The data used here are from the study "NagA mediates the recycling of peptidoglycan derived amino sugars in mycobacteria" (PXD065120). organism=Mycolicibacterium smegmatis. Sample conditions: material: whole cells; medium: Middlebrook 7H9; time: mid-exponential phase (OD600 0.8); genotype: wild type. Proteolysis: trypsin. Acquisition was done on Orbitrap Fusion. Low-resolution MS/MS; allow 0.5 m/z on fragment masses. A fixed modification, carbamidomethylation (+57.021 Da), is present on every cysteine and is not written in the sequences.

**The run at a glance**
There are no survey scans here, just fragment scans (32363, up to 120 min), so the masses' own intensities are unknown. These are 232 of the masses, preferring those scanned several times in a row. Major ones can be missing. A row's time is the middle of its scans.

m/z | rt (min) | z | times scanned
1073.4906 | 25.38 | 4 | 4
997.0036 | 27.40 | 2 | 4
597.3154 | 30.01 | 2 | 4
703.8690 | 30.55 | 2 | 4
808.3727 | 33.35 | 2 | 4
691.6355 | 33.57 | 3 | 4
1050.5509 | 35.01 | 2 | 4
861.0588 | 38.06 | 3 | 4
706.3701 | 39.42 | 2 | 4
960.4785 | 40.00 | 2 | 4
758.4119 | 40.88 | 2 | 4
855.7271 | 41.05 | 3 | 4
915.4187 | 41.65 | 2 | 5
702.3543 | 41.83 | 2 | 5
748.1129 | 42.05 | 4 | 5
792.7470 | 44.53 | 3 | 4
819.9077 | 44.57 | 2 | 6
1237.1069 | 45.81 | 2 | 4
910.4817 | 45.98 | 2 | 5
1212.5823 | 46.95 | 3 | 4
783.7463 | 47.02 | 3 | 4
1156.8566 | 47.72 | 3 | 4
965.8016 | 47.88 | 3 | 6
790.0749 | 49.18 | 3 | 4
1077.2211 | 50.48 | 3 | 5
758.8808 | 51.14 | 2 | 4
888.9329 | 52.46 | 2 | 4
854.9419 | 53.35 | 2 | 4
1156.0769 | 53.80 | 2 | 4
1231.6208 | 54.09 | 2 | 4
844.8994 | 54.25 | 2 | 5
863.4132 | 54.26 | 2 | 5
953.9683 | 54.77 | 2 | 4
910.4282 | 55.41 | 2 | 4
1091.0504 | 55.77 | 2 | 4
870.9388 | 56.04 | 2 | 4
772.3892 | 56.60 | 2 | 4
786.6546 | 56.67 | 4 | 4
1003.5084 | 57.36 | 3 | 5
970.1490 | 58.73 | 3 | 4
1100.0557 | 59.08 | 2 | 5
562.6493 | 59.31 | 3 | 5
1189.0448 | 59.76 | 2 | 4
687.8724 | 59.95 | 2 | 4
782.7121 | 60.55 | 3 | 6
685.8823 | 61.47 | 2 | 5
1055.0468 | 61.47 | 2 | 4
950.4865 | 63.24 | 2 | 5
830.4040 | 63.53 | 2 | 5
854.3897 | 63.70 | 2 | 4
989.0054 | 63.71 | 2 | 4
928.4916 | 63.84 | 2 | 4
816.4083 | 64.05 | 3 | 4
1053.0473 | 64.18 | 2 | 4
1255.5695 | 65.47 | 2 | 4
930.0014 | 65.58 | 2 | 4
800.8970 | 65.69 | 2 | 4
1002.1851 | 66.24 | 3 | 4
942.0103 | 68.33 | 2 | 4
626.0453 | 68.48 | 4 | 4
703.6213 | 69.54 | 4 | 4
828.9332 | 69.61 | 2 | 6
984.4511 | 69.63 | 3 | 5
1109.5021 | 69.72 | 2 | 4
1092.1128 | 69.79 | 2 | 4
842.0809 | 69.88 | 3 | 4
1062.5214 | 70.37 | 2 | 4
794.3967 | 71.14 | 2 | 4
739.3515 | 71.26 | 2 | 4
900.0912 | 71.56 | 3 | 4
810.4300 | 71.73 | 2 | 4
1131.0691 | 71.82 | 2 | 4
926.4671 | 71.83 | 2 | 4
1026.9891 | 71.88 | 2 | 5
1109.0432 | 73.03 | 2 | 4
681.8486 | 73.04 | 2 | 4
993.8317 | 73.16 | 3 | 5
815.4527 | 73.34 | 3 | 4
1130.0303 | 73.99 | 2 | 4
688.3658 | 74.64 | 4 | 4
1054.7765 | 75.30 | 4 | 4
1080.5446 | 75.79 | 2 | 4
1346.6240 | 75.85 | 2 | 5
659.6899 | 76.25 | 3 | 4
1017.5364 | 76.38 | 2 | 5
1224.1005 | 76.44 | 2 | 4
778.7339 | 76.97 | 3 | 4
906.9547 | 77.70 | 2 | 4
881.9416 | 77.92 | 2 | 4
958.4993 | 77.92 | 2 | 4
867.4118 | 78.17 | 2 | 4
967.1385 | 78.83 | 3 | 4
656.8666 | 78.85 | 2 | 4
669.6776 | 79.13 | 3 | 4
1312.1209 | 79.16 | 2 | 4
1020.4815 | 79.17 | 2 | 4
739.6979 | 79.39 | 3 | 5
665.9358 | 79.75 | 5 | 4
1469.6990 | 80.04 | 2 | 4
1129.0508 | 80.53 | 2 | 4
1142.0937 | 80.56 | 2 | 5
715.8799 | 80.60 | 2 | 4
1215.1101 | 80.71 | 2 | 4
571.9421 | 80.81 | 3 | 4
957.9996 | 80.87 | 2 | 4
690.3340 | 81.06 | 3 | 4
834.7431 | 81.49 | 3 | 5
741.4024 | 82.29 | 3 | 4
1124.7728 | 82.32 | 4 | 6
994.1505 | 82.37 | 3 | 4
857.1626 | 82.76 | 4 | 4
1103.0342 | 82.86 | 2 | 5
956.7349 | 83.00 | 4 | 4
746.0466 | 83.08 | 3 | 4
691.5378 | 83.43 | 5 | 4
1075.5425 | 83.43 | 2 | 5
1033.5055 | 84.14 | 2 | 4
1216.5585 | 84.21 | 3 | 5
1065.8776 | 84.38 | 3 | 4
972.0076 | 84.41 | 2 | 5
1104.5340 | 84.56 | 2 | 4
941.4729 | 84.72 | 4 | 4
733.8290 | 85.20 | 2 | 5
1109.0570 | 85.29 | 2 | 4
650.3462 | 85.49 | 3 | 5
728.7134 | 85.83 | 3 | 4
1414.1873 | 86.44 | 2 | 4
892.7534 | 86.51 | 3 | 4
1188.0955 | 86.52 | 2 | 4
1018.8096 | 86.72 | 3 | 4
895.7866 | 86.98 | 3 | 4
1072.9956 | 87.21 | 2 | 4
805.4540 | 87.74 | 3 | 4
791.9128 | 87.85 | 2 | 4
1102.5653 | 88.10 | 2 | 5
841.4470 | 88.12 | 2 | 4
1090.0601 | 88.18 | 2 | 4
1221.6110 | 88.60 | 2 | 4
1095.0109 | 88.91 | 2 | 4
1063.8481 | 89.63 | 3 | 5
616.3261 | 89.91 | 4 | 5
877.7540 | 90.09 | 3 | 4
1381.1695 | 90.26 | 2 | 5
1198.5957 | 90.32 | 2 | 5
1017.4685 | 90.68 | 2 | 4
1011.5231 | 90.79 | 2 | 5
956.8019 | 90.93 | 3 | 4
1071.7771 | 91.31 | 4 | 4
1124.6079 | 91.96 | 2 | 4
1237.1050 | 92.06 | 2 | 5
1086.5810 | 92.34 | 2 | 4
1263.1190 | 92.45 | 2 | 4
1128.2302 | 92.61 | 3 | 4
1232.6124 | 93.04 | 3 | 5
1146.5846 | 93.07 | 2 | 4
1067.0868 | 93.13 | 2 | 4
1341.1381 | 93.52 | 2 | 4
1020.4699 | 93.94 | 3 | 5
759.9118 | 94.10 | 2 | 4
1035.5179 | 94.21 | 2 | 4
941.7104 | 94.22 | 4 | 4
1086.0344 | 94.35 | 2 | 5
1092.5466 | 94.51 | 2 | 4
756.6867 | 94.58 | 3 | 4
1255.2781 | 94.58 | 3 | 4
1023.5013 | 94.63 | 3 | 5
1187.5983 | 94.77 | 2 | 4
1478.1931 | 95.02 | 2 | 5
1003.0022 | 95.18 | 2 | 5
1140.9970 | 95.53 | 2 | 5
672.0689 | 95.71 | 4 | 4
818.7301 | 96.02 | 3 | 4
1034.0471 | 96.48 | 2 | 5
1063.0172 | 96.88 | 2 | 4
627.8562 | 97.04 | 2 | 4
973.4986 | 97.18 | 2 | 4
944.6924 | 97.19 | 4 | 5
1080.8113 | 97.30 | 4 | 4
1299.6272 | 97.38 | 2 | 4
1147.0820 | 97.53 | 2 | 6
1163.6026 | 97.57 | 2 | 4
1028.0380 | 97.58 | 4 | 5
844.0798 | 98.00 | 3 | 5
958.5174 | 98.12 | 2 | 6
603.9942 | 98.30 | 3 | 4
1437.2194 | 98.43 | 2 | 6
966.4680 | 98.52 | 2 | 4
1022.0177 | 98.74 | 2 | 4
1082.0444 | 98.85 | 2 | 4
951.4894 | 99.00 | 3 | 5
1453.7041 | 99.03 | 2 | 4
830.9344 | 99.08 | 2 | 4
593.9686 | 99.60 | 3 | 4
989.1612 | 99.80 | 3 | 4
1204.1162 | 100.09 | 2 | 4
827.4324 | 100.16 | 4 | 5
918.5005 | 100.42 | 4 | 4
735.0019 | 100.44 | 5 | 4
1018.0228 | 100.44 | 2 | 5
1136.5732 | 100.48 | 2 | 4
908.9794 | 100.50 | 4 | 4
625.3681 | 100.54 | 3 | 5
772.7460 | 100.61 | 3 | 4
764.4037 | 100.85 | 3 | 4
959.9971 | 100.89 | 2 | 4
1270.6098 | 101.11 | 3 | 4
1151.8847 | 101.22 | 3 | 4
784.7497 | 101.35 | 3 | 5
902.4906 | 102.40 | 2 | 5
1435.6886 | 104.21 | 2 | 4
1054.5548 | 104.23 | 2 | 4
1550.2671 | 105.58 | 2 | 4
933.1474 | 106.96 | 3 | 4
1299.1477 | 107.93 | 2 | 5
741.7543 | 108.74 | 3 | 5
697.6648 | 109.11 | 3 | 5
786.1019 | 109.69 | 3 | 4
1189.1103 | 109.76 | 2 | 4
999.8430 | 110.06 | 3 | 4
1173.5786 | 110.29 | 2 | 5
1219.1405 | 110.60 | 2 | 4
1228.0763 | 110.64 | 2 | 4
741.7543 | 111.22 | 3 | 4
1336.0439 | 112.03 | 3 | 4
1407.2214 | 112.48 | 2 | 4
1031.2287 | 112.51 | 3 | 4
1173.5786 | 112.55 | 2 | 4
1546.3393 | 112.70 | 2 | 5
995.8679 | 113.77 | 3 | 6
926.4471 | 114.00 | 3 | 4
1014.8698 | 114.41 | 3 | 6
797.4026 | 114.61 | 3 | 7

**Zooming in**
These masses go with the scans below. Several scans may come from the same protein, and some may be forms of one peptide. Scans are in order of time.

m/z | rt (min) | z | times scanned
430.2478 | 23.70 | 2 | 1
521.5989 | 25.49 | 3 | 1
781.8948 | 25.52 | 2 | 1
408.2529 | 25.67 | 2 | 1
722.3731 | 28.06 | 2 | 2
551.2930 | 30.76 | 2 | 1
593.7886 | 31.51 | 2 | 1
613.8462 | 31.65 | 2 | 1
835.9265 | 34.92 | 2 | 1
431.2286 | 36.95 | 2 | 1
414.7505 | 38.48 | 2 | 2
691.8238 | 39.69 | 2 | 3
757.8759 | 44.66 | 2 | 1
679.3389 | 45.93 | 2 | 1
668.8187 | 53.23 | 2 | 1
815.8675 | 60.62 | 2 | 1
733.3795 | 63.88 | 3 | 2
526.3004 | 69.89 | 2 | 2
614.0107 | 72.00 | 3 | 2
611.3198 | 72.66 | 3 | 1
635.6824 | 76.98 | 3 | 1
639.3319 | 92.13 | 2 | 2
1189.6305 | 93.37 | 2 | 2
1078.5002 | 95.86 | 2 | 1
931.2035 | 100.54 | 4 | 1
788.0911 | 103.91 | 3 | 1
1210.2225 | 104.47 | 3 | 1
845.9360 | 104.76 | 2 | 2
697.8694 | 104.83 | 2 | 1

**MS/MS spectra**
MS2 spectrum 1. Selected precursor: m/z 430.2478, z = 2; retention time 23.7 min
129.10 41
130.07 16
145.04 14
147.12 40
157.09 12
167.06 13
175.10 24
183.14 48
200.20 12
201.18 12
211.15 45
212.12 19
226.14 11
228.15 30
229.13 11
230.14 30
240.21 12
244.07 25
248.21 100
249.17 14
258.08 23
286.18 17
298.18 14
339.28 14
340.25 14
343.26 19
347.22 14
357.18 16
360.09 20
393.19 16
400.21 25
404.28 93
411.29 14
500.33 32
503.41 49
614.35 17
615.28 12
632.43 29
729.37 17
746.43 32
Sequences that fit: {"LNEVGVTK": "firm"}
Source protein: Glucanase (celA, I7GG38)
Fragment matches:
y2+	248.21
y4+	404.28
y5+	503.41
b2-NH3+	211.15
y1-H2O+	129.10
y1+	147.12
y7+	746.43
b2+	228.15
y2-H2O+	230.14
y6+	632.43
y6-H2O+	614.35
y7-NH3+	729.37
b3+	357.18
b3-H2O+	339.28
y3+	347.22
a2+	200.20

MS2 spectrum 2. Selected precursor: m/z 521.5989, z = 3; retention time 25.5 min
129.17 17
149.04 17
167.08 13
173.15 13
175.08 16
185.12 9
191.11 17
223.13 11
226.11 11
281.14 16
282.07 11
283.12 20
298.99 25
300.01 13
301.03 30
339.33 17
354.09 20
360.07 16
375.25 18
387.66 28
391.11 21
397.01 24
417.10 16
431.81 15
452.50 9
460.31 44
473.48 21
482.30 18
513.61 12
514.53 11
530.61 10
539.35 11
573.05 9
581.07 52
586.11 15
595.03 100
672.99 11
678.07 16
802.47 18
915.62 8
Sequences that fit: {"RRPEWHTPQPSTA": "firm"}
Source protein: Enoyl-CoA hydratase domain-containing protein 3, mitochondrial (MSMEI_1554, I7FYG3)
Fragment matches:
b9++	595.03
b9+++	397.01
b7-H2O++	473.48
y4+	375.25
b7++	482.30
a1+	129.17
y2+	191.11
b11-H2O++	678.07
b6++	431.81
y2-H2O+	173.15
b4+	539.35

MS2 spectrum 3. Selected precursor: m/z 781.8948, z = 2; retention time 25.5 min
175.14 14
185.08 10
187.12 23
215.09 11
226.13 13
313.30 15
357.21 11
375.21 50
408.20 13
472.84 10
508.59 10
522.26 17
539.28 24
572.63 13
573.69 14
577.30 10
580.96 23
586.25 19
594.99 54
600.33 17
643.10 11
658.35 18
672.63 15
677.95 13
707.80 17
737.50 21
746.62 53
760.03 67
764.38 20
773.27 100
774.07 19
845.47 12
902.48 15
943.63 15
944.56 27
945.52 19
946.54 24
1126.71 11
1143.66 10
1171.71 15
The same neutral mass as scan 2, at another charge and at about the same time. Recurring here: scan 2's b4+, b9++ and y4+.
Sequences that fit: {"RRPEWHTPQPSTA": "firm"}
Source protein: Enoyl-CoA hydratase domain-containing protein 3, mitochondrial (MSMEI_1554, I7FYG3)
Fragment matches:
parent-H2O++	773.27
b9++	594.99
y4+	375.21
b4+	539.28
b7-NH3+	946.54
b12++	737.50
y6+	600.33
b4-NH3+	522.26
b2+	313.30
b9-NH3+	1171.71
b6-NH3+	845.47
y4-H2O+	357.21
y10++	577.30

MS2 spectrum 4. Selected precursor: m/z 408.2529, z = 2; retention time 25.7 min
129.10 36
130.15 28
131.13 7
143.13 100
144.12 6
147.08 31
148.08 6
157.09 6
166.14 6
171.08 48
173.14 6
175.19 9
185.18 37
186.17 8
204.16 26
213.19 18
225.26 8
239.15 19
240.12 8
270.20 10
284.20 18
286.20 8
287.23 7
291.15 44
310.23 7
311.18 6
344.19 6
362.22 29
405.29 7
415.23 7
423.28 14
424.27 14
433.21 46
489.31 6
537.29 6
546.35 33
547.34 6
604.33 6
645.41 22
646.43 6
Sequences that fit: {"AVVLAASGK": "firm"}
Source protein: Enoyl-CoA hydratase domain-containing protein 3, mitochondrial (MSMEI_1554, I7FYG3)
Fragment matches:
a2+	143.13
b2+	171.08
y5+	433.21
y3+	291.15
y1-H2O+	129.10
y6+	546.35
y1+	147.08
y4+	362.22
y2+	204.16
y7+	645.41
b3+	270.20
y5-H2O+	415.23
y7+ 13C	646.43
y4-H2O+	344.19
y6+ 13C	547.34

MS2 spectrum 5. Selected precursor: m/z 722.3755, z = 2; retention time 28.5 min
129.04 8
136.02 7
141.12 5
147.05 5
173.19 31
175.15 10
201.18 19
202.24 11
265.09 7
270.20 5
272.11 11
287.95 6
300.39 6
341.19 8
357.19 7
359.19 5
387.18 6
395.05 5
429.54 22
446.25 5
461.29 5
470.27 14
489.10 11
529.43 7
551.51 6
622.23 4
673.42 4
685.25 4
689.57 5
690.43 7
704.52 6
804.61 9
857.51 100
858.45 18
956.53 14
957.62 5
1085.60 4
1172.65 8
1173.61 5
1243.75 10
Sequences that fit: {"SIASEVPAAEKADR": "firm"}
Source protein: Pyruvate carboxylase (pca, I7G857)
Fragment matches:
y8+	857.51
a2+	173.19
y8++	429.54
b2+	201.18
y8+ 13C	858.45
y9+	956.53
b5-H2O+	470.27
b3+	272.11
y12+	1243.75
y1+	175.15
y11+	1172.65
b4-H2O+	341.19
b4+	359.19
y9+ 13C	957.62
y6+	689.57
y11+ 13C	1173.61
y10+	1085.60

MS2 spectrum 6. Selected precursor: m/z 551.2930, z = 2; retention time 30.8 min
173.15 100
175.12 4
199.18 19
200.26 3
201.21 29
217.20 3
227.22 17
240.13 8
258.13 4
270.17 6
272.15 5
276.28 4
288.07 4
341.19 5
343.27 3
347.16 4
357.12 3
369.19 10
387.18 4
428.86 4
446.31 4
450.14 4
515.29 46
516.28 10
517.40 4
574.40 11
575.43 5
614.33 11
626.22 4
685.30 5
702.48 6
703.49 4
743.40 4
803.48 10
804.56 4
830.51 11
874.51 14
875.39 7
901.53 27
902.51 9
Relative to scan 5, the neutral mass is about 342.16 Da lighter. Recurring here: scan 5's b2+ and b3+. Shifted by that mass: scan 5's y6+ to 347.16 (y3+ here), y8+ to 515.29 (y5+ here), y9+ to 614.33 (y6+ here), y10+ to 743.40 (y7+ here), y11+ to 830.51 (y8+ here).
Sequences that fit: {"SIASEVPAAEK": "good", "SIASDIPAAEK": "speculative"}
Another sequence also explains some of the peaks.
Source protein: Pyruvate carboxylase (pca, I7G857)
Fragment matches (first sequence):
a2+	173.15
y5+	515.29
b2+	201.21
y9+	901.53
y6+	614.33
y8+	830.51
y5+ 13C	516.28
y9+ 13C	902.51
b3+	272.15
b4-H2O+	341.19
y3+	347.16
y7+	743.40
y2+	276.28

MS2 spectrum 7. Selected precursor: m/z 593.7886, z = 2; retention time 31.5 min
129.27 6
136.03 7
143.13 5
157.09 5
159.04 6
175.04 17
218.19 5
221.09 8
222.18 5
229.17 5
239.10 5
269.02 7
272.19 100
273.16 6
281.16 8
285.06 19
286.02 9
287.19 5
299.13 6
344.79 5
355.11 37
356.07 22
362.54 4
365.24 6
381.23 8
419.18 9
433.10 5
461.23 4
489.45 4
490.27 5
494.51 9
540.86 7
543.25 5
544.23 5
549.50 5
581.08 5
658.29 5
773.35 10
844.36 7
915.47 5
Sequences that fit: {"TGLAADDGVDPR": "firm"}
Source protein: Tagatose-1,6-bisphosphate aldolase GatY (MSMEG_1375, A0QS73)
Fragment matches:
y2+ or b3+	272.19
y1+	175.04
y7+	773.35
y8+	844.36
b2+	159.04
y1-H2O+	157.09
y5+	543.25
y6+	658.29

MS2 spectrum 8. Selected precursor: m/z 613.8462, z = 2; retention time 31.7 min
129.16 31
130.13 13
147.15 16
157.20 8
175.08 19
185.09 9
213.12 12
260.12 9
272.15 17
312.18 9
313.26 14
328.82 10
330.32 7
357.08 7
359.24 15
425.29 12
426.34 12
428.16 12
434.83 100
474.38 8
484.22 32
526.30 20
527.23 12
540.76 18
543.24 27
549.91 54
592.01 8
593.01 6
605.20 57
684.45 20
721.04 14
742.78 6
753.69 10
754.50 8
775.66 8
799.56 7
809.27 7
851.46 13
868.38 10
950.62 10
Sequences that fit: {"RRDDLPDVLK": "firm"}
Source protein: CoA binding domain protein (MSMEI_0231, I7FVU5)
Fragment matches:
b7++	434.83
parent-H2O++	605.20
b8++	484.22
a1+	129.16
b4+	543.24
b4-NH3+	526.30
y6+	684.45
b9++	540.76
y1+	147.15
y3+	359.24
b2+	313.26
b7-NH3+	851.46
b3+	428.16
b5++	328.82
b7+	868.38
y2+	260.12
y4+	474.38
y7+	799.56

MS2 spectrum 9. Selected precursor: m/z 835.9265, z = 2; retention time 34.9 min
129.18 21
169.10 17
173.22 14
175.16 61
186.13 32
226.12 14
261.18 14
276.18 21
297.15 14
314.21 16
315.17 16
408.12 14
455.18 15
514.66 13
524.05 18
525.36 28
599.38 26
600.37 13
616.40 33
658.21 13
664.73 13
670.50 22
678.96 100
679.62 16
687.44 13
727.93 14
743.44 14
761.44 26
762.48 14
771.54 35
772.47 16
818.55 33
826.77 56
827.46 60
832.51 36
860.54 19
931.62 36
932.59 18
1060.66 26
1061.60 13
Sequences that fit: {"GQEPGAALDTDTALRR": "good"}
Source protein: pyridoxal kinase (MSMEG_0464, A0QPP0)
Fragment matches:
y13++	678.96
y1+	175.16
parent-H2O++	826.77
y7+	832.51
y5+	616.40
b2+	186.13
y5-NH3+	599.38
y9+	1060.66
b2-NH3+	169.10
y2-NH3+	314.21
b3+	315.17
y14++	743.44
b3-H2O+	297.15
y5-NH3+ 13C	600.37
y9+ 13C	1061.60

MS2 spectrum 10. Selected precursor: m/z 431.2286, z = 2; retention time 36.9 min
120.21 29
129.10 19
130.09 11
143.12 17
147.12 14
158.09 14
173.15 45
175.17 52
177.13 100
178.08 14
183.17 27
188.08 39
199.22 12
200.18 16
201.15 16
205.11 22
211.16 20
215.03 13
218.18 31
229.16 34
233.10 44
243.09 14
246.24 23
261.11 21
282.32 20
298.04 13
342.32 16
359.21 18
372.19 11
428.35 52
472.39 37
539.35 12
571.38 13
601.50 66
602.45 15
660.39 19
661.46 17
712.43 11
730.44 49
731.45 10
Sequences that fit: {"MEELLAR": "firm"}
Source protein: Ribosome-binding factor A (rbfA, A0QVM8)
Fragment matches:
y5+	601.50
y1+	175.17
y6+	730.44
a2+	233.10
y4+	472.39
y2-NH3+	229.16
y2+	246.24
b2+	261.11
y3+	359.21
y5+ 13C	602.45
y1-NH3+	158.09
b2-H2O+	243.09
y6-H2O+	712.43
b3-H2O+	372.19
y6+ 13C	731.45

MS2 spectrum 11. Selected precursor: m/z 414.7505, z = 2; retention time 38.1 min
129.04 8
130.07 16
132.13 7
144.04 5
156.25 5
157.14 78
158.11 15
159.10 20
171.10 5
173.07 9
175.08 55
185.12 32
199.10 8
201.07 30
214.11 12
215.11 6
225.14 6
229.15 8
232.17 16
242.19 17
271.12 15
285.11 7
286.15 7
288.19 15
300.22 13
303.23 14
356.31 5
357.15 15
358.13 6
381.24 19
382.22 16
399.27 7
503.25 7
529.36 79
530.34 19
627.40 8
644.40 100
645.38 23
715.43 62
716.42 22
Sequences that fit: {"LADIQIR": "firm"}
Source protein: Glycerate kinase (MSMEG_2528, A0QVC7)
Fragment matches:
y5+	644.40
y4+	529.36
a2+ or y1-H2O+	157.14
y6+	715.43
y1+	175.08
b2+	185.12
y5+ 13C	645.38
y6+ 13C	716.42
y4+ 13C	530.34
y2+	288.19
b3+	300.22
y5-NH3+	627.40
y3-NH3+	399.27

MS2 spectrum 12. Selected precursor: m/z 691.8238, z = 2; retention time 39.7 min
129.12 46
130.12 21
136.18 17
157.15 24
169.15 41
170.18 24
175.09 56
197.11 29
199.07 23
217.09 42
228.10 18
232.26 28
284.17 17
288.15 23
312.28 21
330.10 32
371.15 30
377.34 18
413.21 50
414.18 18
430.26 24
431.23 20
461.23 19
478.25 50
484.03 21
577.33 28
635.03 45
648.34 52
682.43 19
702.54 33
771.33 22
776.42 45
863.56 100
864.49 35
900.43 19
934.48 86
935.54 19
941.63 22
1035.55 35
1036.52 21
Sequences that fit: {"ESMTASQAVTAMR": "firm"}
Source protein: Glycerate kinase (MSMEG_2528, A0QVC7)
Fragment matches:
y8+	863.56
y9+	934.48
y1+	175.09
y6+	648.34
y4+	478.25
y7+	776.42
b2+	217.09
y10+	1035.55
y8+ 13C	864.49
b3-H2O+	330.10
y5+	577.33
y1-H2O+	157.15
y2-H2O+	288.15
b2-H2O+	199.07
y10+ 13C	1036.52
y4-NH3+	461.23
y9+ 13C	935.54
y3+	377.34

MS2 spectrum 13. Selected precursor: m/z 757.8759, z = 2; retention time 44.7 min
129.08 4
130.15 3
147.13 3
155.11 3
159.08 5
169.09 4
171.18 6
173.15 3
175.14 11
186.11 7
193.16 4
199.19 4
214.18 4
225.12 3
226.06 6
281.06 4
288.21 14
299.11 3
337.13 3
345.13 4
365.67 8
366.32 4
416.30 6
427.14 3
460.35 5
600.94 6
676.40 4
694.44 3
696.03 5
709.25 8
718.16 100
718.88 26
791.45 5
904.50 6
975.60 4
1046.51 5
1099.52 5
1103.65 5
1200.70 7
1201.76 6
Relative to scan 9, this peptide measures about 156.10 Da lighter. Shared peaks include scan 9's b2+ and y1+. Moved by the same mass, divided by the ion's charge: scan 9's y5+ to 460.35 (y4+ here), y7+ to 676.40 (y6+ here), y9+ to 904.50 (y8+ here), y13++ to 600.94 (y12++ here).
Sequences that fit: {"GQEPGAALDTDTALR": "firm"}
Source protein: pyridoxal kinase (MSMEG_0464, A0QPP0)
Fragment matches:
y2+	288.21
y1+	175.14
b2+	186.11
y12+	1200.70
y8+	904.50
y12+ 13C	1201.76
y12++	600.94
y7+	791.45
y4+	460.35
y11+	1103.65
y10+	1046.51
b2-NH3+	169.09
y9+	975.60
y6+	676.40

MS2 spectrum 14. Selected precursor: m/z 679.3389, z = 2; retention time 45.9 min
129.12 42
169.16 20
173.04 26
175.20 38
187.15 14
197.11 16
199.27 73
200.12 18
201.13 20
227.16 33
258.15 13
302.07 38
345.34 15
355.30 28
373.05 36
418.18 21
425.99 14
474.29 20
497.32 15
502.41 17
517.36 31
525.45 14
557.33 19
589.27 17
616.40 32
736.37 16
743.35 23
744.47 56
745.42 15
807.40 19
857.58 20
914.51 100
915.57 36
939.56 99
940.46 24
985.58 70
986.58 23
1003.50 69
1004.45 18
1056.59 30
Sequences that fit: {"DGEAAGLQVVQDR": "firm"}
Source protein: CoA binding domain protein (MSMEI_0231, I7FVU5)
Fragment matches:
y8+	914.51
y9+	985.58
y6+	744.47
y1+	175.20
b3+	302.07
b4+	373.05
y8+ 13C	915.57
y5+	616.40
y4+	517.36
y10+	1056.59
b2+	173.04
y9+ 13C	986.58
y3+	418.18
y7+	857.58
y6+ 13C	745.42

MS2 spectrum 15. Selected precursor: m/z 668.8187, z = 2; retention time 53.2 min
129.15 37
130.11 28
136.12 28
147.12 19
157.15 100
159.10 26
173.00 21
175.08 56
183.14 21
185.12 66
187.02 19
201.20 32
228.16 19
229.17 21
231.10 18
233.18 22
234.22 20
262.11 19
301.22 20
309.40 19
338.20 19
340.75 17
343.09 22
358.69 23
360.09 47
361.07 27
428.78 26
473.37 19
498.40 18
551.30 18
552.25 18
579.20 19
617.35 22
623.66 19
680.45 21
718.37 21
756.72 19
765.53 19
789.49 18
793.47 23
Sequences that fit: {"ALDDEIEAM(ox)VSK": "firm"}
Source protein: Enoyl-CoA hydratase domain-containing protein 3, mitochondrial (MSMEI_1554, I7FYG3)
Fragment matches:
a2+	157.15
b2+	185.12
y1-H2O+	129.15
y7+	793.47
y6+	680.45
y1+	147.12
y5+	551.30
y6++	340.75

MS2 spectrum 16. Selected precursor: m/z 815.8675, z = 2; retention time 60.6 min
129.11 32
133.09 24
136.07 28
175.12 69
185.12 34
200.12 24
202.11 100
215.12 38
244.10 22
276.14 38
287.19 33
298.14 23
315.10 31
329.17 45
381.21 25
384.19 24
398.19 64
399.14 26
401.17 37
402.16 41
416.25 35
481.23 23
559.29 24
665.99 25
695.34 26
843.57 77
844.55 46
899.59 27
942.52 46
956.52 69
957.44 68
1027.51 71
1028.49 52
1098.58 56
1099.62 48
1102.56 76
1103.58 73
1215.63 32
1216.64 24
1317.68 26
Sequences that fit: {"DCGSLAAGGFGSAAAYR": "good"}
Source protein: Glucanase (celA, I7GG38)
Fragment matches:
y11+	1027.51
y10+	956.52
y1+	175.12
y12+	1098.58
y11+ 13C	1028.49
y12+ 13C	1099.62
b4-H2O+	402.16
b2+	276.14
b3-H2O+	315.10
immonium Y	136.07
y9+	899.59
y7+	695.34

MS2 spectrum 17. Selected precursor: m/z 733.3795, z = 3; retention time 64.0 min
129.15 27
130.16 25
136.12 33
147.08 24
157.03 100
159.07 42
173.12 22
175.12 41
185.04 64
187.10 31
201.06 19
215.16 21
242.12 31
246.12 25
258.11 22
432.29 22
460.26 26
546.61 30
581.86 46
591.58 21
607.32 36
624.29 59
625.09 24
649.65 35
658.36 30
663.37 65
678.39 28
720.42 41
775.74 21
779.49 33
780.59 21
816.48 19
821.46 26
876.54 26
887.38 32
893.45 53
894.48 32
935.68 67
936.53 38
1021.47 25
Sequences that fit: {"ALGSPPTTATAGAHADAYLWVK": "good"}
Source protein: Glucanase (celA, I7GG38)
Fragment matches:
a2+	157.03
y18++	935.68
b2+	185.04
b7+	624.29
immonium W	159.07
immonium Y	136.12
y6+	779.49
y7+	894.48
y17++	887.38
b3+	242.12
y1-H2O+	129.15
y7-H2O+	876.54
y2+	246.12
y1+	147.08
y3+	432.29
y17+++	591.58
y6+ 13C	780.59

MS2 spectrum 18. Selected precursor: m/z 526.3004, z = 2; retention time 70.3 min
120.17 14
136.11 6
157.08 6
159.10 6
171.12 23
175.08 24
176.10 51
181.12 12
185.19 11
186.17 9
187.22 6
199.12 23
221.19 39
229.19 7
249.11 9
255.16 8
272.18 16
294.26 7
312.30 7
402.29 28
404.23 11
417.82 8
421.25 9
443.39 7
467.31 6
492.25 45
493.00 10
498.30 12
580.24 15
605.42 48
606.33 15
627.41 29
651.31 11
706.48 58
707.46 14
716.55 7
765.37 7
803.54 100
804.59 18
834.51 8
Sequences that fit: {"FTPTLAFVR": "firm"}
Source protein: Ribosome-binding factor A (rbfA, A0QVM8)
Fragment matches:
y7+	803.54
y6+	706.48
y5+	605.42
y4+	492.25
a2+	221.19
y7++	402.29
y1+	175.08
y7+ 13C	804.59
y5+ 13C	606.33
y6+ 13C	707.46
y3-NH3+	404.23
b2+	249.11
y3+	421.25
y1-H2O+	157.08

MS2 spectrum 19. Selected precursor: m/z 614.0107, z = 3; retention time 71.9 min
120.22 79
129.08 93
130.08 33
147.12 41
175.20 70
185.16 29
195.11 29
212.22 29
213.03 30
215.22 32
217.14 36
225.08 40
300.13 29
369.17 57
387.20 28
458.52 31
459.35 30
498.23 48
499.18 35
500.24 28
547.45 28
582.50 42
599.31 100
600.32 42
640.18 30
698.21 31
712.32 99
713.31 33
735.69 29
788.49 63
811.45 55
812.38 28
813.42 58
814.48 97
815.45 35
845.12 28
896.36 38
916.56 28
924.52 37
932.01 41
Sequences that fit: {"RDDLPDVLKETIAVGAK": "firm"}
Source protein: CoA binding domain protein (MSMEI_0231, I7FVU5)
Fragment matches:
b6+	712.32
a1+ or y1-H2O+	129.08
y8+	788.49
b3-H2O+	369.17
b7+	811.45
y1+	147.12
b8+	924.52
b6+ 13C	713.31
b12++	698.21
b3-H2O++	185.16
b3+	387.20
b7+ 13C	812.38
y9+	916.56

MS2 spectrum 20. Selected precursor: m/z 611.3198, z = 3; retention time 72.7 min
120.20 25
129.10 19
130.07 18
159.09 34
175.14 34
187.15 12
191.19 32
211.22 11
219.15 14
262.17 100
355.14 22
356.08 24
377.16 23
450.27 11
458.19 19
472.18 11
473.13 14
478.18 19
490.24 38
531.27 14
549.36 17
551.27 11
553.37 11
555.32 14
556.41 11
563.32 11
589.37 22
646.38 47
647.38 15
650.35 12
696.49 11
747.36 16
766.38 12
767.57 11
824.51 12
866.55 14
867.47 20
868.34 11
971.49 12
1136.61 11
Sequences that fit: {"FAGGLHLAGFNTGVIDSR": "firm"}
Source protein: CoA binding domain protein (MSMEI_0231, I7FVU5)
Fragment matches:
y2+	262.17
y6+	646.38
y4+	490.24
y1+	175.14
a2+	191.19
immonium F	120.20
y3+	377.16
y5+	589.37
y7+	747.36
y6+ 13C	647.38
b2+	219.15
a6+	555.32
b9+	824.51
b10+	971.49
b7+	696.49
y11+	1136.61
y4-H2O+	472.18

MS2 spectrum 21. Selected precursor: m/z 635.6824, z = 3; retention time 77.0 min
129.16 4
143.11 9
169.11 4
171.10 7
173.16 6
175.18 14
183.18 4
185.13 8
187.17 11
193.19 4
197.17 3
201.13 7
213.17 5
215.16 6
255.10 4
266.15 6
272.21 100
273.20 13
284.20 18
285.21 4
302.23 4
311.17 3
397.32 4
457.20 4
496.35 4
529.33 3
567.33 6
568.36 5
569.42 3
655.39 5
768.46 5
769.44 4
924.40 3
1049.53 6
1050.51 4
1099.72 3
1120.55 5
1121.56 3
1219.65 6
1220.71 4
Sequences that fit: {"ISTIVASAIEYEIKDPR": "good"}
Source protein: Ribosome-binding factor A (rbfA, A0QVM8)
Fragment matches:
y2+	272.21
b3-H2O+	284.20
y1+	175.18
y3-H2O++	185.13
b2+	201.13
y8+	1049.53
b6-H2O+	567.33
a2+	173.16
b5-H2O+	496.35
y2-NH3+	255.10
b3+	302.23
b4-H2O+	397.32
y8+ 13C	1050.51
b2-H2O+	183.18

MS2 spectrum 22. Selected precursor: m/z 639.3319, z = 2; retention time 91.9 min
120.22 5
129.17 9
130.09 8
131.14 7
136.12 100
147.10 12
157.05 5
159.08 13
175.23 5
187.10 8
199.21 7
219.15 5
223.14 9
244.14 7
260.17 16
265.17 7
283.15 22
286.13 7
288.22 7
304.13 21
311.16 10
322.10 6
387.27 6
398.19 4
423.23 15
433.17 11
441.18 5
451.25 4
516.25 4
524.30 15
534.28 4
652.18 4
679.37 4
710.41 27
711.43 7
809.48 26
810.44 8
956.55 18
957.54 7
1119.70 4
Sequences that fit: {"ASYFVWTYLK": "firm"}
Source protein: CoA binding domain protein (MSMEI_0231, I7FVU5)
Fragment matches:
immonium Y	136.12
y5+	710.41
y6+	809.48
b3-H2O+	304.13
y7+	956.55
y2+	260.17
y3+	423.23
y4+	524.30
y1+	147.10
y1-H2O+	129.17
y6+ 13C	810.44
y5+ 13C	711.43
y7+ 13C	957.54
b3+	322.10
a4+	441.18
immonium F	120.22
y8+	1119.70
b4-H2O+	451.25

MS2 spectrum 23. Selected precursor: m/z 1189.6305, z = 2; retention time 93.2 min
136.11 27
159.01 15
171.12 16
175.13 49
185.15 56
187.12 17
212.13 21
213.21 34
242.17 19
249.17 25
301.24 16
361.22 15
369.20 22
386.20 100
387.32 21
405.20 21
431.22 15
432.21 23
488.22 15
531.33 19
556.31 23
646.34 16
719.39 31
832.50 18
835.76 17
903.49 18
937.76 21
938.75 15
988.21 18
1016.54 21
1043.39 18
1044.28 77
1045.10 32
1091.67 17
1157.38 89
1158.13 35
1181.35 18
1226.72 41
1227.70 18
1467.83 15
Sequences that fit: {"YIQTAQAAGTM(ox)PILALYGIPNR": "good"}
Source protein: Glucanase (celA, I7GG38)
Fragment matches:
y3+	386.20
y1+	175.13
y11+	1226.72
y6+	719.39
a2+	249.17
y5+	556.31
y3-NH3+	369.20
b3+	405.20
y9+	1016.54
y3+ 13C	387.32
y8+	903.49
y7+	832.50
y11+ 13C	1227.70
b4-H2O+	488.22

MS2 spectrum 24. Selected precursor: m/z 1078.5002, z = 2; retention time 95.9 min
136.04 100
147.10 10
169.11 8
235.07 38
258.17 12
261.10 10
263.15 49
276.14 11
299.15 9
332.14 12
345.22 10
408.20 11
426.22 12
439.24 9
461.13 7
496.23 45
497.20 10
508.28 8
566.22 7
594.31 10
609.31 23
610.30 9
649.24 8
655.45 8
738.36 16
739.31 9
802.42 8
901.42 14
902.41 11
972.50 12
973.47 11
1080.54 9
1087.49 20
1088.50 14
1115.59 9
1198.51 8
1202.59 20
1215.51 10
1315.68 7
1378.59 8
Sequences that fit: {"ETYGDTSSLSANQFFYGLR": "good"}
Source protein: Pyruvate carboxylase (pca, I7G857)
Fragment matches:
immonium Y	136.04
y10+	1202.59
y3+	345.22
y9+	1115.59
a12+	1198.51
y6+	802.42
y5+	655.45
b6-H2O+	649.24
y4+	508.28
b5+	566.22
y11+	1315.68

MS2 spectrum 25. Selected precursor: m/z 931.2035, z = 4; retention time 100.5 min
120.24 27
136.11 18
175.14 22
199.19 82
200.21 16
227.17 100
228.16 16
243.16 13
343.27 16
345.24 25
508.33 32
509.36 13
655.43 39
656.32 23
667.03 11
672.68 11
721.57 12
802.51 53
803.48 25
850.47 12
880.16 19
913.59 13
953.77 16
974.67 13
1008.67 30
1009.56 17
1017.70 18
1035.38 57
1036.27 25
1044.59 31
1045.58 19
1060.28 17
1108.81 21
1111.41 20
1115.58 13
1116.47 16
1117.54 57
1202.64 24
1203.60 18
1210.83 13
Relative to scan 24, this peptide measures about 1565.80 Da heavier. The peaks in common include that scan's y3+, y4+, y5+, y6+ and y9+.
Sequences that fit: {"LLFPGPTAEFEAHRETYGDTSSLSANQFFYGLR": "good"}
Source protein: Pyruvate carboxylase (pca, I7G857)
Fragment matches:
b2+	227.17
a2+	199.19
y6+	802.51
y5+	655.43
y4+	508.33
y8+	1044.59
immonium F	120.24
y3+	345.24
y6+ 13C	803.48
y10+ or b11+	1202.64
y1+	175.14
y8+ 13C	1045.58
immonium Y	136.11
y9+	1115.58
y7-NH3+	913.59
y4+ 13C	509.36

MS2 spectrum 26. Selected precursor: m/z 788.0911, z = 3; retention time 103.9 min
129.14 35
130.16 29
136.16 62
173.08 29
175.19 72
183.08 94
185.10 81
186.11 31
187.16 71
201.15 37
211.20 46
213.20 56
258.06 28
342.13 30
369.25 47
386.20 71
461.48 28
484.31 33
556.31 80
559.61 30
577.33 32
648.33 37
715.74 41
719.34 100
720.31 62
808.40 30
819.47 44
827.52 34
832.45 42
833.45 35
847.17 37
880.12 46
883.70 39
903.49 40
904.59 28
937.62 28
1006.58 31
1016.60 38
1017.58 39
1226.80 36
Compared with scan 23, the neutral mass is about 15.99 Da lighter. Recurring here: scan 23's y1+, y3+, y5+, y6+, y7+, y8+, y9+ and y11+.
Sequences that fit: {"YIQTAQAAGTMPILALYGIPNR": "firm"}
Source protein: Glucanase (celA, I7GG38)
Fragment matches:
y6+	719.34
y5+	556.31
y1+	175.19
y3+	386.20
immonium Y	136.16
y7+	832.45
y8+	903.49
y9+	1016.60
y11+	1226.80
b5+	577.33
y8+ 13C	904.59

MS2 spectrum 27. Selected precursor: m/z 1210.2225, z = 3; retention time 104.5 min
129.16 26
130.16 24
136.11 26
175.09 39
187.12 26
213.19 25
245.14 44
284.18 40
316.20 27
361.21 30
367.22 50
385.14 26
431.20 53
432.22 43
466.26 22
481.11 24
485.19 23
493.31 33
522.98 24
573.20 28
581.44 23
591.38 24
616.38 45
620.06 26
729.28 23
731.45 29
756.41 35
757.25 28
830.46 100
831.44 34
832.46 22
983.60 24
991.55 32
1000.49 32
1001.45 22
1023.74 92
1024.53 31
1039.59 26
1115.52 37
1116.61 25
Sequences that fit: {"EGVHSVFPDAECVGVPM(ox)ADGGEGTVDAVVDALAGER": "good"}
Source protein: Glycerate kinase (MSMEG_2528, A0QVC7)
Fragment matches:
y8+	830.46
y21++	1023.74
y6+	616.38
y4+	432.22
y1+	175.09
y11+	1115.52
b7+	756.41
y8+ 13C	831.44
y10+	1000.49
y3+	361.21
y7+	731.45
b10+	1039.59
b2+	187.12
y11+ 13C	1116.61
b6-H2O+	591.38
y10-NH3+	983.60
b9++	485.19
y10+ 13C	1001.45

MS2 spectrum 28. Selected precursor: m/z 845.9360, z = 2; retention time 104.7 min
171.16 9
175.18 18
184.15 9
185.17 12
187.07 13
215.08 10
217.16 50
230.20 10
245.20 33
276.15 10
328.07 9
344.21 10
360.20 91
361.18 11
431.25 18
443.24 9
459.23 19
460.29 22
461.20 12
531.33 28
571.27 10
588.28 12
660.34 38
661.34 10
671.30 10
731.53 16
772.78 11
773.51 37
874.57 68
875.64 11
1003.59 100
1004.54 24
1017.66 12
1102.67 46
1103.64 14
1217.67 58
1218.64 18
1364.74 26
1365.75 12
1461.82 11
Sequences that fit: {"GATPFDVETLEAALTR": "firm"}
Source protein: Glycerate kinase (MSMEG_2528, A0QVC7)
Fragment matches:
y9+	1003.59
y8+	874.57
y11+	1217.67
y10+	1102.67
y6+	660.34
y7+	773.51
y5+	531.33
y12+	1364.74
y9+ 13C	1004.54
y4+	460.29
y1+	175.18
y11+ 13C	1218.64
y13++	731.53
y10+ 13C	1103.64
y12+ 13C	1365.75
y8+ 13C	875.64
y13+	1461.82
y6+ 13C	661.34
b7-NH3+	671.30
b6-H2O+	571.27
b3+	230.20
y2+	276.15
y4-NH3+	443.24

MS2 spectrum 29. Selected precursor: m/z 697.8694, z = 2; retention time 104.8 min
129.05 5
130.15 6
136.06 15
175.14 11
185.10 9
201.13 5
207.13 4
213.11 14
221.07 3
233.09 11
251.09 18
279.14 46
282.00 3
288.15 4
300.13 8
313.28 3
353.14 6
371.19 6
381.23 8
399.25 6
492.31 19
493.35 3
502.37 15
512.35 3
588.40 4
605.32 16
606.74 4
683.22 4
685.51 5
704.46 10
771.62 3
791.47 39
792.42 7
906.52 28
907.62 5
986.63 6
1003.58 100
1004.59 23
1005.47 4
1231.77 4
Sequences that fit: {"YDIPDSVIGFLR": "firm"}
Source protein: Pyruvate carboxylase (pca, I7G857)
Fragment matches:
y9+	1003.58
b2+	279.14
y7+	791.47
y8+	906.52
y9+ 13C	1004.59
y4+	492.31
a2+	251.09
y5+	605.32
y9++	502.37
y1+	175.14
y6+	704.46
y7+ 13C	792.42
y9-NH3+	986.63
y8+ 13C	907.62
y5-NH3+	588.40
y2+	288.15
y11+	1231.77
y4+ 13C	493.35

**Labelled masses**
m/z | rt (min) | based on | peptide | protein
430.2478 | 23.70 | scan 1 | LNEVGVTK | celA
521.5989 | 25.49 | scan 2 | RRPEWHTPQPSTA | Enoyl-CoA hydratase domain-containing protein 3, mitochondrial (I7FYG3)
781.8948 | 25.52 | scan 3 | RRPEWHTPQPSTA | Enoyl-CoA hydratase domain-containing protein 3, mitochondrial (I7FYG3)
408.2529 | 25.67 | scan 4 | AVVLAASGK | Enoyl-CoA hydratase domain-containing protein 3, mitochondrial (I7FYG3)
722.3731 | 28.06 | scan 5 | SIASEVPAAEKADR | pca
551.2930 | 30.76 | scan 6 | SIASEVPAAEK | pca
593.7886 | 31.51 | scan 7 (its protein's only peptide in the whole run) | TGLAADDGVDPR | Tagatose-1,6-bisphosphate aldolase GatY (A0QS73) (rests on one peptide)
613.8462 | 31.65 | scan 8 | RRDDLPDVLK | CoA binding domain protein (I7FVU5)
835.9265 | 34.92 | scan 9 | GQEPGAALDTDTALRR | pyridoxal kinase (A0QPP0)
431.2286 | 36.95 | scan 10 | MEELLAR | rbfA
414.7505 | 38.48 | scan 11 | LADIQIR | Glycerate kinase (A0QVC7)
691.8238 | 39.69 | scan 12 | ESMTASQAVTAMR | Glycerate kinase (A0QVC7)
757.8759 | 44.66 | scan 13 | GQEPGAALDTDTALR | pyridoxal kinase (A0QPP0)
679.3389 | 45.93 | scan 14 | DGEAAGLQVVQDR | CoA binding domain protein (I7FVU5)
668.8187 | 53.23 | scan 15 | ALDDEIEAM(ox)VSK | Enoyl-CoA hydratase domain-containing protein 3, mitochondrial (I7FYG3)
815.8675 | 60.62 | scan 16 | DCGSLAAGGFGSAAAYR | celA
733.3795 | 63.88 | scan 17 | ALGSPPTTATAGAHADAYLWVK | celA
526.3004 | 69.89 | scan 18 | FTPTLAFVR | rbfA
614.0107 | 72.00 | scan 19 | RDDLPDVLKETIAVGAK | CoA binding domain protein (I7FVU5)
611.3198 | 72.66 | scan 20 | FAGGLHLAGFNTGVIDSR | CoA binding domain protein (I7FVU5)
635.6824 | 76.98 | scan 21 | ISTIVASAIEYEIKDPR | rbfA
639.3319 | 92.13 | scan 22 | ASYFVWTYLK | CoA binding domain protein (I7FVU5)
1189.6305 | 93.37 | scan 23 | YIQTAQAAGTM(ox)PILALYGIPNR | celA
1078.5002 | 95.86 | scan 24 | ETYGDTSSLSANQFFYGLR | pca
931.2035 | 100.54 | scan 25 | LLFPGPTAEFEAHRETYGDTSSLSANQFFYGLR | pca
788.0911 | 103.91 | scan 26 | YIQTAQAAGTMPILALYGIPNR | celA
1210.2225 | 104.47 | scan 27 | EGVHSVFPDAECVGVPM(ox)ADGGEGTVDAVVDALAGER | Glycerate kinase (A0QVC7)
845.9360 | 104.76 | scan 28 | GATPFDVETLEAALTR | Glycerate kinase (A0QVC7)
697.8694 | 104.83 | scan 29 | YDIPDSVIGFLR | pca

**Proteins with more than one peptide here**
- Scans 1, 16, 17, 23 and 26: 4 peptides of Glucanase (celA, I7GG38). These scans cover residues 98-136, 212-219 and 276-297 of its 329 residues.
- Scans 2, 3, 4 and 15: 3 peptides of Enoyl-CoA hydratase domain-containing protein 3, mitochondrial (MSMEI_1554, I7FYG3). These scans cover residues 52-60, 187-198 and 253-265 of its 265 residues.
- Scans 5, 6, 24, 25 and 29: 5 peptides of Pyruvate carboxylase (pca, I7G857). These scans cover residues 897-908, 961-993 and 1043-1056 of its 1127 residues.
- Scans 8, 14, 19, 20 and 22: 5 peptides of CoA binding domain protein (MSMEI_0231, I7FVU5). These scans cover residues 29-38, 79-96, 112-124 and 133-150 of its 156 residues.
- Scans 9 and 13: 2 peptides of pyridoxal kinase (MSMEG_0464, A0QPP0). These scans cover residues 113-128 of its 268 residues.
- Scans 10, 18 and 21: 3 peptides of Ribosome-binding factor A (rbfA, A0QVM8). These scans cover residues 14-30, 91-99 and 109-115 of its 156 residues.
- Scans 11, 12, 27 and 28: 4 peptides of Glycerate kinase (MSMEG_2528, A0QVC7). These scans cover residues 12-60, 183-189 and 213-228 of its 374 residues.